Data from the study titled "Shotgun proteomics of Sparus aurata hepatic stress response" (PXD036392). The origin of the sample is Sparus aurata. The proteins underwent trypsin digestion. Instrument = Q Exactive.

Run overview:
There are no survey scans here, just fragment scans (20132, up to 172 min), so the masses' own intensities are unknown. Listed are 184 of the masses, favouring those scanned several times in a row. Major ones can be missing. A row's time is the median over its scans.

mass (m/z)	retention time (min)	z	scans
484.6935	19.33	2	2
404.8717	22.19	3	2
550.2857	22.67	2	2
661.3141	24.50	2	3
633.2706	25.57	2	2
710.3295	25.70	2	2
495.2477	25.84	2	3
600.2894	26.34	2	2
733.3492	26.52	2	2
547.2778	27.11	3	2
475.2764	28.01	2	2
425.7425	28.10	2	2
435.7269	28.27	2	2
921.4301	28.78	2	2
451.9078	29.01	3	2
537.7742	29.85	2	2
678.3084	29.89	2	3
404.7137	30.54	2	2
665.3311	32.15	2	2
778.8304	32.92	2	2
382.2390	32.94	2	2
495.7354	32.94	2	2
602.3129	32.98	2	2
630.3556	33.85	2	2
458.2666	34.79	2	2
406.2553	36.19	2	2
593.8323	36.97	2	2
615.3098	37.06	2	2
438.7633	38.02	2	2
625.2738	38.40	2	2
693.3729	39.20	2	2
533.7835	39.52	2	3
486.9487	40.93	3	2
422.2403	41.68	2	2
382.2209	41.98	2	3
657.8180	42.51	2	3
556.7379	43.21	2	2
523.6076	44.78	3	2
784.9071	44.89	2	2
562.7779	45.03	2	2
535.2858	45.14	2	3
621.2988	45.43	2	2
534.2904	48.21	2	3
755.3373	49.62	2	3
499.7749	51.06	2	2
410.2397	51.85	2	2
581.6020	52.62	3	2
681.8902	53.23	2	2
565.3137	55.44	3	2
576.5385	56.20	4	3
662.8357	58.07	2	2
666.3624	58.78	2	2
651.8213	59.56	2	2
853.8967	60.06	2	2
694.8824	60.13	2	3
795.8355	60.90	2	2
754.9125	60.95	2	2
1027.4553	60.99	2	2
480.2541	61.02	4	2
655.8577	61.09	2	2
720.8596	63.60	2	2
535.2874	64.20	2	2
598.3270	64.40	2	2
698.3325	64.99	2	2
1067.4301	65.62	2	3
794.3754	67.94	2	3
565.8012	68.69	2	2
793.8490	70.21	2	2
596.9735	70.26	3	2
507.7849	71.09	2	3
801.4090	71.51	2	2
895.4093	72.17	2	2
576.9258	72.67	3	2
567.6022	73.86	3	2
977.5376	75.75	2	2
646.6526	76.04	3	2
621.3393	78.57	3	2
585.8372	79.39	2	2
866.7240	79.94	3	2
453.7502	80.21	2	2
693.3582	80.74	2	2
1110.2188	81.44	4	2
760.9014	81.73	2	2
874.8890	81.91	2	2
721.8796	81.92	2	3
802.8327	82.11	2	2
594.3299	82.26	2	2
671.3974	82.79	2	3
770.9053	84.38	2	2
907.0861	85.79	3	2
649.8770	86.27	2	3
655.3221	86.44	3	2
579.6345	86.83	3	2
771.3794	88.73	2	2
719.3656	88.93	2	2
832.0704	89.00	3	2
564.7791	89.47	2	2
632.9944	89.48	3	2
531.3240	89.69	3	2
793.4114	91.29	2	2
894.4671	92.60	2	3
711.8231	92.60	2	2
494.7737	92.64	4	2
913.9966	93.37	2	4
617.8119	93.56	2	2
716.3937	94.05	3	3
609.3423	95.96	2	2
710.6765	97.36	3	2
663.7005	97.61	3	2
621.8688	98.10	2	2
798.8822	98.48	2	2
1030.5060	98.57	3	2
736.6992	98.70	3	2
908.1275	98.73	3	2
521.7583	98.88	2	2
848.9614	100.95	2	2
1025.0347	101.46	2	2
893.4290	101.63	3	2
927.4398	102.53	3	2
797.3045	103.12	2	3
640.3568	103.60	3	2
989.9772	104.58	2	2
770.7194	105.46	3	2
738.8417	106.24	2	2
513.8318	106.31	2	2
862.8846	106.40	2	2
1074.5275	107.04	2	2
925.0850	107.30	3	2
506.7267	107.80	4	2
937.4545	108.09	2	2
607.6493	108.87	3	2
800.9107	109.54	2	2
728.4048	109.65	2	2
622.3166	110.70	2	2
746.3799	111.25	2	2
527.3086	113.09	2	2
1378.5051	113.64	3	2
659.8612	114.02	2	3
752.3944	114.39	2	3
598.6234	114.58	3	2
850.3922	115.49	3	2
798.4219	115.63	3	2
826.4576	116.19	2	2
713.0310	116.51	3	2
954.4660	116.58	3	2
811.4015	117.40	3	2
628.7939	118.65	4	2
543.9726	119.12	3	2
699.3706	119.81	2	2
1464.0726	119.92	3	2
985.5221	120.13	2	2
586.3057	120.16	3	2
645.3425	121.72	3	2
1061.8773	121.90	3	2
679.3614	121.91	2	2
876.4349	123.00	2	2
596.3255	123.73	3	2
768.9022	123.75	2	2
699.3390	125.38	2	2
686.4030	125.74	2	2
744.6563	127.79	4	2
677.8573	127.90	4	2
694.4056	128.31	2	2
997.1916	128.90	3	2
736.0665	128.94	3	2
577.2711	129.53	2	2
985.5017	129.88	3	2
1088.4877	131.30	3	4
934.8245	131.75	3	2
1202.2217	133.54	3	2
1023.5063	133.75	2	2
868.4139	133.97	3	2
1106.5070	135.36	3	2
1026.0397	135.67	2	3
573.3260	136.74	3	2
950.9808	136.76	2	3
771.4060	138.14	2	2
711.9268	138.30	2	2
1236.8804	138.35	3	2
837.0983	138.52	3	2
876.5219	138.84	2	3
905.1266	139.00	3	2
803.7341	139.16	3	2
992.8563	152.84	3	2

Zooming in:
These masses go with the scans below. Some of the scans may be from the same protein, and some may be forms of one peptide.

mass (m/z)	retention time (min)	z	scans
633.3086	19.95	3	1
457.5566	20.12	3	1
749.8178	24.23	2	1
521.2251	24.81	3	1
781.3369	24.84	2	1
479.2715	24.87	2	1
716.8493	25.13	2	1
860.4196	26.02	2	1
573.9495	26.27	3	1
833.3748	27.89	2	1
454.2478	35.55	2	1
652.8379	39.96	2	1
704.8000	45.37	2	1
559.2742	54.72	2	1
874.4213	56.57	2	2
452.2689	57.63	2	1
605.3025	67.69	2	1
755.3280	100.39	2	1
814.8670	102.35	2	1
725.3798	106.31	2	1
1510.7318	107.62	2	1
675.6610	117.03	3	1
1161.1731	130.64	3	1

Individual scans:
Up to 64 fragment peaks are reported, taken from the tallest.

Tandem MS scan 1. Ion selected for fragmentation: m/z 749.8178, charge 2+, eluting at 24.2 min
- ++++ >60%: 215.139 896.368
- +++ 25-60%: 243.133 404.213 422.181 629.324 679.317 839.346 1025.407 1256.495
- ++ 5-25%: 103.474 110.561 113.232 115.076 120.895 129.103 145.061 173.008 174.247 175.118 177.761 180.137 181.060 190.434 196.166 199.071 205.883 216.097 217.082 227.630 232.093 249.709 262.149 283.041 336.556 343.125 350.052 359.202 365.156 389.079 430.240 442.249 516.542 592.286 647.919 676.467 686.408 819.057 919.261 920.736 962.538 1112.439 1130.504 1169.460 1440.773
Peptide call: LESGSEGC(cam)SGIC(cam)SR
Assignment confidence: 99%
Lower-ranked matches: none
Annotation: 175.118 (y1 +R), 262.149 (y2 +S), 422.181 (y3 +C(cam)), 592.286 (y5 +GI), 679.317 (y6 +S), 839.346 (y7 +C(cam)), 896.368 (y8 +G), 1025.407 (y9 +E), 1112.439 (y10 +S), 1169.460 (y11 +G), 1256.495 (y12 +S), 243.133 (b2 +LE), 215.139 (a2), 145.061 (int. SG), 199.071 (int. ES-H2O), 217.082 (int. ES), 232.093 (int. SGS)

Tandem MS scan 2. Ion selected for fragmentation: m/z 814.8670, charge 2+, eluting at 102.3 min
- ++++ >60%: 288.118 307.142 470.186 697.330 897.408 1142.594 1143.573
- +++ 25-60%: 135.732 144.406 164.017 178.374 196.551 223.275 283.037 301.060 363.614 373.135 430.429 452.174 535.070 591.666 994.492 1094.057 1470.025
Peptide call: (pyro)-QATADYVAEYNLC(cam)K
Assignment confidence: 90%
Lower-ranked matches: none
Annotation: 307.142 (y2 +C(cam)K), 697.330 (y5 +YNL), 897.408 (y7 +AE), 470.186 (b5), 452.174 (b5-H2O), 288.118 (int. TAD)

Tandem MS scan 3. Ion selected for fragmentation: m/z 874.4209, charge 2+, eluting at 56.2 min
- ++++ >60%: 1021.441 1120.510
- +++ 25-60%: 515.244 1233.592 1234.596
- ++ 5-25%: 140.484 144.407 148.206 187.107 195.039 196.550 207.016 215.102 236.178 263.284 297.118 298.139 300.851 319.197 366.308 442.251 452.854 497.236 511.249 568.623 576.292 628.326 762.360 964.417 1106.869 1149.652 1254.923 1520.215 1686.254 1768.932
Peptide call: DVTAGALVGSDGEEQTAK
Assignment confidence: 90%
Lower-ranked matches: none
Annotation: 319.197 (y3 +TAK), 576.292 (y5 +EQ), 762.360 (y7 +GE), 964.417 (y9 +SD), 1021.441 (y10 +G), 1120.510 (y11 +V), 1233.592 (y12 +L), 215.102 (b2 +DV), 515.244 (b6), 628.326 (b7 +L), 298.139 (b3-H2O), 497.236 (b6-H2O), 187.107 (a2), 1234.596 (y12 M+1)

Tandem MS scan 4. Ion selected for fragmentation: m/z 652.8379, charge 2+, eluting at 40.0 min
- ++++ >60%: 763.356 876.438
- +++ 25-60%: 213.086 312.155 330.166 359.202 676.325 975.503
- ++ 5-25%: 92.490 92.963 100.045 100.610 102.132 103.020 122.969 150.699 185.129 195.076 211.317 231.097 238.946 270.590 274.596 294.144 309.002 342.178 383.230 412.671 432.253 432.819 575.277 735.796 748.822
Peptide call: ETVVLSTSEPSR
Assignment confidence: 99%
Lower-ranked matches: none
Annotation: 359.202 (y3 +PSR), 575.277 (y5 +SE), 676.325 (y6 +T), 763.356 (y7 +S), 876.438 (y8 +L), 975.503 (y9 +V), 231.097 (b2 +ET), 330.166 (b3 +V), 342.178 (y3-NH3), 213.086 (b2-H2O), 312.155 (b3-H2O)

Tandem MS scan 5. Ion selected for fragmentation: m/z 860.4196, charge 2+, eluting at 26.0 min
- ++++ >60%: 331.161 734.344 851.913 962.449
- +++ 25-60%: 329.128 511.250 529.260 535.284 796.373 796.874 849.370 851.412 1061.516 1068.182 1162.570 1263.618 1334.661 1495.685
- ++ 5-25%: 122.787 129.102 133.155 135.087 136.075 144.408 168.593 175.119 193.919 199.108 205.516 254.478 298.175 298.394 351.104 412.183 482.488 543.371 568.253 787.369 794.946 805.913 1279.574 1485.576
Peptide call: KPC(cam)ATTVLDTNEQSR
Assignment confidence: 99%
Lower-ranked matches: none
Annotation: 175.119 (y1 +R), 734.344 (y6), 849.370 (y7 +D), 962.449 (y8 +L), 1061.516 (y9 +V), 1162.570 (y10 +T), 1263.618 (y11 +T), 1334.661 (y12 +A), 796.373 (y14 2+ +PC(cam)), 787.369 (y14-H2O 2+), 851.412 (parent-H2O 2+), 851.913 (parent-NH3 2+), 329.128 (int. PC(cam)A), 796.874 (y14 2+ M+1)

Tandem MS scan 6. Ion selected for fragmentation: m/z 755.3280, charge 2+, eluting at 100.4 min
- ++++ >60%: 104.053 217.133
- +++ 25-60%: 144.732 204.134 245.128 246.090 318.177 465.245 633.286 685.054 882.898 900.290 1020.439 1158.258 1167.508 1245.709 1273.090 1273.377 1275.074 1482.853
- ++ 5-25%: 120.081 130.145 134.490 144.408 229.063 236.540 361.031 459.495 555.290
Peptide call: MNPFYNDYFNGK
Assignment confidence: 99%
Lower-ranked matches: none
Annotation: 204.134 (y2 +GK), 318.177 (y3 +N), 465.245 (y4 +F), 1020.439 (y8), 1167.508 (y9 +F), 246.090 (b2 +MN), 229.063 (b2-NH3), 104.053 (M immonium), 120.081 (F immonium)

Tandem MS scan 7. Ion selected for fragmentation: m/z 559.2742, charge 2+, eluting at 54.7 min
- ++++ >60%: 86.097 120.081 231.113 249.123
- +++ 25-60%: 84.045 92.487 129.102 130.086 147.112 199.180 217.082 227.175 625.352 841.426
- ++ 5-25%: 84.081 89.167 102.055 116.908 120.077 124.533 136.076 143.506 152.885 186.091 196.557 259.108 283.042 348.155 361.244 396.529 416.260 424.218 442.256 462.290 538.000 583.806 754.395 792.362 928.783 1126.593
Peptide call: EFSEYTTIK
Assignment confidence: 99%
Lower-ranked matches: none
Annotation: 147.112 (y1 +K), 361.244 (y3 +TI), 462.290 (y4 +T), 625.352 (y5 +Y), 754.395 (y6 +E), 841.426 (y7 +S), 129.102 (y1-H2O), 130.086 (y1-NH3), 259.108 (b2-H2O), 102.055 (a1), 249.123 (a2), 217.082 (int. SE), 84.045 (E-H2O immonium), 84.081 (K-NH3 immonium), 86.097 (L/I immonium), 120.081 (F immonium), 136.076 (Y immonium)

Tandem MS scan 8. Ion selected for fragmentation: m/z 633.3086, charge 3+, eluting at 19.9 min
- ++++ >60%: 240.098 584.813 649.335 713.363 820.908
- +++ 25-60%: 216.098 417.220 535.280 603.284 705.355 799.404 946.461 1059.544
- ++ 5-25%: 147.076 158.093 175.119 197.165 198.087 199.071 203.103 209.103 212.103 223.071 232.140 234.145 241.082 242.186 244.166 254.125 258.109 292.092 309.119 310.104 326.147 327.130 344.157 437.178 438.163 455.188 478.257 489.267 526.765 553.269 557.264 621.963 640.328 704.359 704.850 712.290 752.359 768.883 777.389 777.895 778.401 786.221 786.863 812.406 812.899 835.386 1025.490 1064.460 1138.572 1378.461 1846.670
Peptide call: EQSQQEVNRPVGEGGAGR
Assignment confidence: 99%
Lower-ranked matches: none
Annotation: 175.119 (y1 +R), 232.140 (y2 +G), 417.220 (y5 +GGA), 603.284 (y7 +GE), 799.404 (y9 +PV), 478.257 (y10 2+ +R), 535.280 (y11 2+ +N), 584.813 (y12 2+ +V), 649.335 (y13 2+ +E), 713.363 (y14 2+ +Q), 777.389 (y15 2+ +Q), 820.908 (y16 2+ +S), 258.109 (b2 +EQ), 158.093 (y1-NH3), 526.765 (y11-NH3 2+), 640.328 (y13-H2O 2+), 704.359 (y14-H2O 2+), 704.850 (y14-NH3 2+), 768.883 (y15-NH3 2+), 240.098 (b2-H2O), 241.082 (b2-NH3), 327.130 (b3-H2O), 455.188 (b4-H2O), 712.290 (b6-H2O), 198.087 (int. QS-H2O), 216.098 (int. QS), 326.147 (int. QSQ-H2O), 344.157 (int. QSQ), 705.355 (y14-NH3 2+ M+1), 777.895 (y15 2+ M+1), 778.401 (y15 2+ M+2)

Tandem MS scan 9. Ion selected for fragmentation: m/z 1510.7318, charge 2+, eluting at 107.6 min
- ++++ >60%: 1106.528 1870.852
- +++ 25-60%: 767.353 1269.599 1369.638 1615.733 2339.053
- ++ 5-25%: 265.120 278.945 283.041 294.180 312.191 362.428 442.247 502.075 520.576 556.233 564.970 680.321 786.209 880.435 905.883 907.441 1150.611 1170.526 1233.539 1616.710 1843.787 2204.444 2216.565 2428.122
Peptide call: AVLPLTSPDQQPSASC(cam)VYPEISSTSTER
Assignment confidence: 90%
Lower-ranked matches: none
Annotation: 680.321 (y6), 767.353 (y7 +S), 880.435 (y8 +I), 1106.528 (y10 +PE), 1269.599 (y11 +Y), 1615.733 (y14 +SC(cam)V), 1870.852 (y17 +PSA), 2339.053 (y21), 1150.611 (b11), 294.180 (int. PLT-H2O), 312.191 (int. PLT)

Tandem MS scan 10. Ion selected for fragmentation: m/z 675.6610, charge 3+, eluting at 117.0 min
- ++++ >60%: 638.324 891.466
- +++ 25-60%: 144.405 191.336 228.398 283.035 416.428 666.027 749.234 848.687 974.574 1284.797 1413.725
Peptide call: DGQTGDIGYLNPGVFTQSR
Assignment confidence: 60%
Lower-ranked matches: none
Annotation: 638.324 (y5), 891.466 (y8 +PGV)

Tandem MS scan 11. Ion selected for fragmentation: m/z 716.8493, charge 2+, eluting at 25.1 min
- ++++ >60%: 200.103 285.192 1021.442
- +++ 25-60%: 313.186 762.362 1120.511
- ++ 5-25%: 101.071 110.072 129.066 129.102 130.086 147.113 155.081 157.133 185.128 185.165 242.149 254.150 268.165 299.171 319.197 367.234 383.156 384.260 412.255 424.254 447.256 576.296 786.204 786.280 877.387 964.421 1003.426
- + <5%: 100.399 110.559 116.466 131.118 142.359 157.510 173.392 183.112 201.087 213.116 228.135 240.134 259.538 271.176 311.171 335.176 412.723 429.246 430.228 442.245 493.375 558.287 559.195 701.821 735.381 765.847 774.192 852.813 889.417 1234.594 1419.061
Relative to scan 3, the neutral mass is about 315.14 Da lighter. The peaks in common include scan 3's y3, y5, y7, y9, y10 and y11. Shifted by that mass: scan 3's b6 to 200.103 (b3 here), b7 to 313.186 (b4 here).
Peptide call: AGALVGSDGEEQTAK
Assignment confidence: 99%
Lower-ranked matches: none
Annotation: 147.113 (y1 +K), 319.197 (y3 +TA), 447.256 (y4 +Q), 576.296 (y5 +E), 762.362 (y7 +GE), 877.387 (y8 +D), 964.421 (y9 +S), 1021.442 (y10 +G), 1120.511 (y11 +V), 129.066 (b2 +AG), 200.103 (b3 +A), 313.186 (b4 +L), 412.255 (b5 +V), 129.102 (y1-H2O), 130.086 (y1-NH3), 429.246 (y4-H2O), 430.228 (y4-NH3), 558.287 (y5-H2O), 1003.426 (y10-H2O), 101.071 (a2), 285.192 (a4), 384.260 (a5), 157.133 (int. AL-CO), 185.128 (int. AL), 242.149 (int. GAL)

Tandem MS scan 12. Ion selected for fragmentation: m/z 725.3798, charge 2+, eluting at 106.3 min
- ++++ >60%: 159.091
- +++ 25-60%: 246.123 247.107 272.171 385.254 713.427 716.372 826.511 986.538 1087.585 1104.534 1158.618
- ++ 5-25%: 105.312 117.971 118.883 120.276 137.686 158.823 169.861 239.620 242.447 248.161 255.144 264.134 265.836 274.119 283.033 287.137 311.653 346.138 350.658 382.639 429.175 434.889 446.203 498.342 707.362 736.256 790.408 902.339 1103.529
Peptide call: QYATC(cam)LSQLLPR
Assignment confidence: 99%
Lower-ranked matches: none
Annotation: 272.171 (y2 +PR), 385.254 (y3 +L), 498.342 (y4 +L), 713.427 (y6 +SQ), 826.511 (y7 +L), 986.538 (y8 +C(cam)), 1087.585 (y9 +T), 1158.618 (y10 +A), 255.144 (y2-NH3), 274.119 (b2-H2O), 346.138 (b3-NH3), 446.203 (b4-H2O), 264.134 (a2), 716.372 (parent-H2O 2+)

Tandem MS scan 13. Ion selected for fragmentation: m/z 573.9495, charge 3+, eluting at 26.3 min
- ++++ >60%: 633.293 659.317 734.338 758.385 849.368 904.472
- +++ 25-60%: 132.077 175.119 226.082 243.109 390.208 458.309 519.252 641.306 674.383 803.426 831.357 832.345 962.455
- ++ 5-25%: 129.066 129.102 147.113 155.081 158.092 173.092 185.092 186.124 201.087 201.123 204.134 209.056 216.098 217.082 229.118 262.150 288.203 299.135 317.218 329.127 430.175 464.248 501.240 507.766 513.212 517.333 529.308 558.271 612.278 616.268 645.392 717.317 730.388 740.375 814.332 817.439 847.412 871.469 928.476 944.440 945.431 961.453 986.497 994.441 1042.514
Same neutral mass as scan 5, in a different charge state and at about the same time. Recurring here: scan 5's y1, y6, y7 and y8.
Peptide call: KPC(cam)ATTVLDTNEQSR
Assignment confidence: 99%
Lower-ranked matches: none
Annotation: 175.119 (y1 +R), 262.150 (y2 +S), 390.208 (y3 +Q), 519.252 (y4 +E), 633.293 (y5 +N), 734.338 (y6 +T), 849.368 (y7 +D), 962.455 (y8 +L), 558.271 (b5), 659.317 (b6 +T), 758.385 (b7 +V), 871.469 (b8 +L), 986.497 (b9 +D), 158.092 (y1-NH3), 501.240 (y4-H2O), 616.268 (y5-NH3), 717.317 (y6-NH3), 831.357 (y7-H2O), 832.345 (y7-NH3), 944.440 (y8-H2O), 945.431 (y8-NH3), 641.306 (b6-H2O), 740.375 (b7-H2O), 730.388 (a7), 155.081 (int. AT-H2O), 173.092 (int. AT), 201.123 (int. TV), 216.098 (int. TN), 217.082 (int. DT), 229.118 (int. LD), 329.127 (int. PC(cam)A), 430.175 (int. PC(cam)AT)

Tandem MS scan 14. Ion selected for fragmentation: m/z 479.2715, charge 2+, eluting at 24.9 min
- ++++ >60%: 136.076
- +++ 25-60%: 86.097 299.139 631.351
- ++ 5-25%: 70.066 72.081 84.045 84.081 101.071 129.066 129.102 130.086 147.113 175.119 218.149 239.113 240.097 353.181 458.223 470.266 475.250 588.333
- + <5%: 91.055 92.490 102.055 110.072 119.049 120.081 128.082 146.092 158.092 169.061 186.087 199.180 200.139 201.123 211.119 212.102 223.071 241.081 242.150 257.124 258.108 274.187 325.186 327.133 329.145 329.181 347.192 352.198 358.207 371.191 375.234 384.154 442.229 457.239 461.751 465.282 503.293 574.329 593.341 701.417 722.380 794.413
Peptide call: QQLIQEAK
Assignment confidence: 99%
Lower-ranked matches: none
Annotation: 147.113 (y1 +K), 218.149 (y2 +A), 347.192 (y3 +E), 475.250 (y4 +Q), 588.333 (y5 +I), 701.417 (y6 +L), 257.124 (b2 +QQ), 129.102 (y1-H2O), 130.086 (y1-NH3), 200.139 (y2-H2O), 201.123 (y2-NH3), 329.181 (y3-H2O), 457.239 (y4-H2O), 458.223 (y4-NH3), 239.113 (b2-H2O), 240.097 (b2-NH3), 352.198 (b3-H2O), 353.181 (b3-NH3), 465.282 (b4-H2O), 593.341 (b5-H2O), 722.380 (b6-H2O), 101.071 (a1), 470.266 (parent-H2O 2+), 329.145 (int. QEA), 371.191 (int. IQE), 442.229 (int. IQEA), 84.045 (E-H2O immonium), 84.081 (K-NH3 immonium), 86.097 (L/I immonium), 102.055 (E immonium)
Likely co-fragmented peptide: YYGAQTVR (2+), giving 175.119 (y1), 274.187 (y2), 327.133 (b2), 375.234 (y3), 384.154 (b3), 503.293 (y4), 574.329 (y5), 631.351 (y6), 794.413 (y7)

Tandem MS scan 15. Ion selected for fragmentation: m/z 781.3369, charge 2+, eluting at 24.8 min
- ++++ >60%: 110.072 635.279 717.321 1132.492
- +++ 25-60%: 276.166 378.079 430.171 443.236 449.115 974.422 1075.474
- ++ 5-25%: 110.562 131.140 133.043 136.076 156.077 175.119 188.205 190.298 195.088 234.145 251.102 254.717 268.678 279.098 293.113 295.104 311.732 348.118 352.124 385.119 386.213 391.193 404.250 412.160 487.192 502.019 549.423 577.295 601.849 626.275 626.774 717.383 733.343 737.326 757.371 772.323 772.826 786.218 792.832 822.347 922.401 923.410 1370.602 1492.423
Peptide call: YEHGTGC(cam)WQGPNR
Assignment confidence: 99%
Lower-ranked matches: none
Annotation: 175.119 (y1 +R), 386.213 (y3 +PN), 443.236 (y4 +G), 757.371 (y6 +WQ), 974.422 (y8 +GC(cam)), 1075.474 (y9 +T), 1132.492 (y10 +G), 635.279 (y11 2+ +H), 293.113 (b2 +YE), 430.171 (b3 +H), 487.192 (b4 +G), 626.275 (y11-H2O 2+), 412.160 (b3-H2O), 772.323 (parent-H2O 2+), 195.088 (int. HG), 110.072 (H immonium), 133.043 (C(cam) immonium), 136.076 (Y immonium), 626.774 (y11-H2O 2+ M+1), 772.826 (parent-H2O 2+ M+1)

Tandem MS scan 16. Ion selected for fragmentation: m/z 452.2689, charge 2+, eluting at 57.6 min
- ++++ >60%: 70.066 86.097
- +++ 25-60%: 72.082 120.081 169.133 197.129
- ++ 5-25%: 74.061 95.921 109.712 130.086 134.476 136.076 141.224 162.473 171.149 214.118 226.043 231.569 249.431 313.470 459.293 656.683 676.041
Peptide call: PVFTVNVK
Assignment confidence: 90%
Lower-ranked matches: none
Annotation: 459.293 (y4), 197.129 (b2 +PV), 130.086 (y1-NH3), 169.133 (a2), 214.118 (int. VN), 70.066 (P immonium), 72.082 (V immonium), 74.061 (T immonium), 120.081 (F immonium)

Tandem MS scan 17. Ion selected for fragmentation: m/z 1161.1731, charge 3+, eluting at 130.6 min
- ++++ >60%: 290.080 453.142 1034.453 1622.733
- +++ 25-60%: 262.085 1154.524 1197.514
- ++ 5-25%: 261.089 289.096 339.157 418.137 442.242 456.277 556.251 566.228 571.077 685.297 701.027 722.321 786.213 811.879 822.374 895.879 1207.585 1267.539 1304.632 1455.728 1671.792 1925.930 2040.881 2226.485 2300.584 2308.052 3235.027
Peptide call: C(cam)EYLMEFTTPAVC(cam)QEPQSLYPDAHDHTEL
Assignment confidence: 90%
Lower-ranked matches: none
Annotation: 822.374 (y7), 1034.453 (y9 +PD), 1197.514 (y10 +Y), 1622.733 (y14), 811.879 (y14 2+), 290.080 (b2 +C(cam)E), 453.142 (b3 +Y), 566.228 (b4 +L), 262.085 (a2), 261.089 (int. ME), 289.096 (int. C(cam)Q), 418.137 (int. C(cam)QE), 556.251 (int. PAVC(cam)Q), 685.297 (int. PAVC(cam)QE)

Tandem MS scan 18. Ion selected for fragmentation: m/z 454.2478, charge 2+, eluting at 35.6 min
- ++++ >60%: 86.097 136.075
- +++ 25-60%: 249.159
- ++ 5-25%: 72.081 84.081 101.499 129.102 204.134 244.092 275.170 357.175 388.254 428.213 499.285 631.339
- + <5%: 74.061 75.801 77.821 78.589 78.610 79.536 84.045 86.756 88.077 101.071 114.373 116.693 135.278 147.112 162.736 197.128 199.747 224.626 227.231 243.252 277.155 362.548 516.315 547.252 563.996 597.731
Peptide call: LYDQLAGK
Assignment confidence: 99%
Lower-ranked matches: none
Annotation: 147.112 (y1 +K), 204.134 (y2 +G), 275.170 (y3 +A), 388.254 (y4 +L), 516.315 (y5 +Q), 631.339 (y6 +D), 277.155 (b2 +LY), 129.102 (y1-H2O), 499.285 (y5-NH3), 249.159 (a2), 244.092 (int. DQ), 357.175 (int. DQL), 428.213 (int. DQLA), 84.045 (Q-NH3 immonium), 84.081 (K-NH3 immonium), 86.097 (L/I immonium), 101.071 (Q immonium), 136.075 (Y immonium)

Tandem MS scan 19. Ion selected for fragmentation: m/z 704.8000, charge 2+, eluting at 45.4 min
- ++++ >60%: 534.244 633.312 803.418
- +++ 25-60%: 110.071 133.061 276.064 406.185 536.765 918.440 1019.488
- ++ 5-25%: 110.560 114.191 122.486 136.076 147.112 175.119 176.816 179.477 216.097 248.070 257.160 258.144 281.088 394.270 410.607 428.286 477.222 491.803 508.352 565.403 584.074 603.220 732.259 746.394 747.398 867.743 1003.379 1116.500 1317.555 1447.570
Peptide call: DC(cam)NTDGLVGAAC(cam)R
Assignment confidence: 99%
Lower-ranked matches: none
Annotation: 175.119 (y1 +R), 406.185 (y3 +AC(cam)), 477.222 (y4 +A), 534.244 (y5 +G), 633.312 (y6 +V), 746.394 (y7 +L), 803.418 (y8 +G), 918.440 (y9 +D), 1019.488 (y10 +T), 276.064 (b2 +DC(cam)), 1116.500 (y11-NH3), 248.070 (a2), 216.097 (int. NT)

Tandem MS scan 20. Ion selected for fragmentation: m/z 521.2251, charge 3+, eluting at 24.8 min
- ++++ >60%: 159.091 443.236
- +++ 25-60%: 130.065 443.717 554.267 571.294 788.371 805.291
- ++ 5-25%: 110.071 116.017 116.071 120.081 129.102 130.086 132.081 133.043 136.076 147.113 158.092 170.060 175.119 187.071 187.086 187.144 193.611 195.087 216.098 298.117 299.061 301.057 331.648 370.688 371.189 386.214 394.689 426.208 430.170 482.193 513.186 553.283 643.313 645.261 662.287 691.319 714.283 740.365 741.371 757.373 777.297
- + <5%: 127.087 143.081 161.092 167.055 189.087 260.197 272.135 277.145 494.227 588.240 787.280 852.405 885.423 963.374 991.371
Same neutral mass as scan 15, at another charge and at about the same time. Recurring here: scan 15's b3, y1, y3, y4 and y6.
Peptide call: YEHGTGC(cam)WQGPNR
Assignment confidence: 99%
Lower-ranked matches: none
Annotation: 175.119 (y1 +R), 386.214 (y3 +PN), 193.611 (y3 2+), 443.236 (y4 +G), 571.294 (y5 +Q), 757.373 (y6 +W), 430.170 (b3 +YEH), 588.240 (b5 +GT), 645.261 (b6 +G), 805.291 (b7 +C(cam)), 991.371 (b8 +W), 158.092 (y1-NH3), 272.135 (y2-NH3), 426.208 (y4-NH3), 554.267 (y5-NH3), 787.280 (b7-H2O), 777.297 (a7), 963.374 (a8), 195.087 (int. HG), 216.098 (int. GTG), 110.071 (H immonium), 133.043 (C(cam) immonium), 136.076 (Y immonium), 159.091 (W immonium)

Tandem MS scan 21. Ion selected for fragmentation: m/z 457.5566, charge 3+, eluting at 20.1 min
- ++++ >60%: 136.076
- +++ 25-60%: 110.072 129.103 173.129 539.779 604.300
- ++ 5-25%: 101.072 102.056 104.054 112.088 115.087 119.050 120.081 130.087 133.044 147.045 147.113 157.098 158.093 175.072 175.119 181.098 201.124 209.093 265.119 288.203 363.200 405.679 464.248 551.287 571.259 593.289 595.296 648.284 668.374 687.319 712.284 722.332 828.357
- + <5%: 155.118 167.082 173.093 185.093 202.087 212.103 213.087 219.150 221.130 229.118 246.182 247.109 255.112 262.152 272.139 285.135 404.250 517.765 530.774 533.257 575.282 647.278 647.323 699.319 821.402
Peptide call: YETRVEETTSR
Assignment confidence: 99%
Lower-ranked matches: none
Annotation: 175.119 (y1 +R), 262.152 (y2 +S), 363.200 (y3 +T), 464.248 (y4 +T), 593.289 (y5 +E), 722.332 (y6 +E), 821.402 (y7 +V), 539.779 (y9 2+ +TR), 604.300 (y10 2+ +E), 158.093 (y1-NH3), 575.282 (y5-H2O), 530.774 (y9-H2O 2+), 595.296 (y10-H2O 2+), 265.119 (a2), 102.056 (E immonium), 112.088 (R-NH3 immonium), 136.076 (Y immonium)

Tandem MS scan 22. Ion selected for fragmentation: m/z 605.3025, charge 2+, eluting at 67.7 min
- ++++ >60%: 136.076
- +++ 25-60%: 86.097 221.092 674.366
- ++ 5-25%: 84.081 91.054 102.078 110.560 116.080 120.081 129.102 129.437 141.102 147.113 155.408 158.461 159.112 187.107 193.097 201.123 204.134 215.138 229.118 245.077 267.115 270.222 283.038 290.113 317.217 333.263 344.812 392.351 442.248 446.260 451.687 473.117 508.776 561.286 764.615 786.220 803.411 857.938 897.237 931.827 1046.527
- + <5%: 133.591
Peptide call: YGSVEIDELGK
Assignment confidence: 99%
Lower-ranked matches: none
Annotation: 147.113 (y1 +K), 204.134 (y2 +G), 317.217 (y3 +L), 446.260 (y4 +E), 561.286 (y5 +D), 674.366 (y6 +I), 803.411 (y7 +E), 1046.527 (y10 +GSV), 221.092 (b2 +YG), 129.102 (y1-H2O), 187.107 (y2-NH3), 290.113 (b3-H2O), 193.097 (a2), 201.123 (int. VE-CO), 229.118 (int. VE), 245.077 (int. DE), 84.081 (K-NH3 immonium), 86.097 (L/I immonium), 136.076 (Y immonium)

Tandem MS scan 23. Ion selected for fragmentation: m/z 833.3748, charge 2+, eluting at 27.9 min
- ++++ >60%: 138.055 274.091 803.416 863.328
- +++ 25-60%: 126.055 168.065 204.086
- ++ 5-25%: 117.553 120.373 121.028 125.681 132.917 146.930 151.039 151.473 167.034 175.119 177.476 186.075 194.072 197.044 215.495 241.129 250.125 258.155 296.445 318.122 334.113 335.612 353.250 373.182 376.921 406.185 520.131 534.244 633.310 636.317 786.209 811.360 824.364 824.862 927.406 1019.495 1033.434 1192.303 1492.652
Compared with scan 19, this peptide measures about 257.15 Da heavier. Recurring here: that scan's y1, y3, y5, y6, y8 and y10.
Peptide call: TRDC(cam)NTDGLVGAAC(cam)R
Assignment confidence: 99%
Lower-ranked matches: none
Annotation: 175.119 (y1 +R), 406.185 (y3 +AC(cam)), 534.244 (y5 +GA), 633.310 (y6 +V), 803.416 (y8 +GL), 1019.495 (y10 +TD), 258.155 (b2 +TR), 373.182 (b3 +D), 863.328 (b7), 1033.434 (b9 +GL), 318.122 (y2-NH3), 241.129 (b2-NH3), 824.364 (parent-H2O 2+), 824.862 (parent-NH3 2+)

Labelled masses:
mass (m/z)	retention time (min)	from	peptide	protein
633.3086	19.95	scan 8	EQSQQEVNRPVGEGGAGR	emilin1a
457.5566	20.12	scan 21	YETRVEETTSR	Complement component C9 (A0A671XHX8)
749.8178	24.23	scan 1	LESGSEGC(cam)SGIC(cam)SR	emilin1a
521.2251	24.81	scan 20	YEHGTGC(cam)WQGPNR	PRKCSH
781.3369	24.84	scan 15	YEHGTGC(cam)WQGPNR	PRKCSH
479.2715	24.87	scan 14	QQLIQEAK	PRKCSH
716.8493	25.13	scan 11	AGALVGSDGEEQTAK	GGCX
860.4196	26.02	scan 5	KPC(cam)ATTVLDTNEQSR	Complement component C9 (A0A671XHX8)
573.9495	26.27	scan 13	KPC(cam)ATTVLDTNEQSR	Complement component C9 (A0A671XHX8)
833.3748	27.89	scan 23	TRDC(cam)NTDGLVGAAC(cam)R	Complement component C9 (A0A671XHX8)
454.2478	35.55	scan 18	LYDQLAGK	pebp1
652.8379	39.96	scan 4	ETVVLSTSEPSR	PRKCSH
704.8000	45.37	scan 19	DC(cam)NTDGLVGAAC(cam)R	Complement component C9 (A0A671XHX8)
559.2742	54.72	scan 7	EFSEYTTIK	Complement component C9 (A0A671XHX8)
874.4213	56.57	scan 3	DVTAGALVGSDGEEQTAK	GGCX
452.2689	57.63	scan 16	PVFTVNVK	USP14
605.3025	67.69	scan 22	YGSVEIDELGK	pebp1
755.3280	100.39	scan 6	MNPFYNDYFNGK	Complement component C9 (A0A671XHX8)
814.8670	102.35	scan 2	(pyro)-QATADYVAEYNLC(cam)K	Complement component C9 (A0A671XHX8)
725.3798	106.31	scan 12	QYATC(cam)LSQLLPR	GGCX
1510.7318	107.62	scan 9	AVLPLTSPDQQPSASC(cam)VYPEISSTSTER	GGCX
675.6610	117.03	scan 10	DGQTGDIGYLNPGVFTQSR (uncertain)	GGCX, if the peptide is right
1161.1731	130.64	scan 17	C(cam)EYLMEFTTPAVC(cam)QEPQSLYPDAHDHTEL	PRKCSH

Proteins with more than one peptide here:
- Scans 1 and 8: 2 peptides of Elastin microfibril interfacer 1b (emilin1a, A0A671VRH8). These scans cover residues 188-205 and 620-633 of its 1059 residues.
- Scans 2, 5, 6, 7, 13, 19, 21 and 23: 7 peptides of Complement component C9 (c9, A0A671XHX8). These scans cover residues 142-156, 171-182, 206-216, 273-281, 484-497 and 567-581 of its 590 residues.
- Scans 3, 9, 11 and 12: 4 peptides of Vitamin K-dependent gamma-carboxylase (GGCX, A1KXW0). These scans cover residues 5-22, 333-360 and 462-473 of its 763 residues. Scan 10 may belong here too.
- Scans 4, 14, 15, 17 and 20: 4 peptides of Glucosidase 2 subunit beta (PRKCSH, A0A671V788). These scans cover residues 146-153, 469-481 and 492-532 of its 532 residues.
- Scans 18 and 22: 2 peptides of Phosphatidylethanolamine binding protein 1 (pebp1, A0A671XG20). These scans cover residues 29-39 and 180-187 of its 187 residues.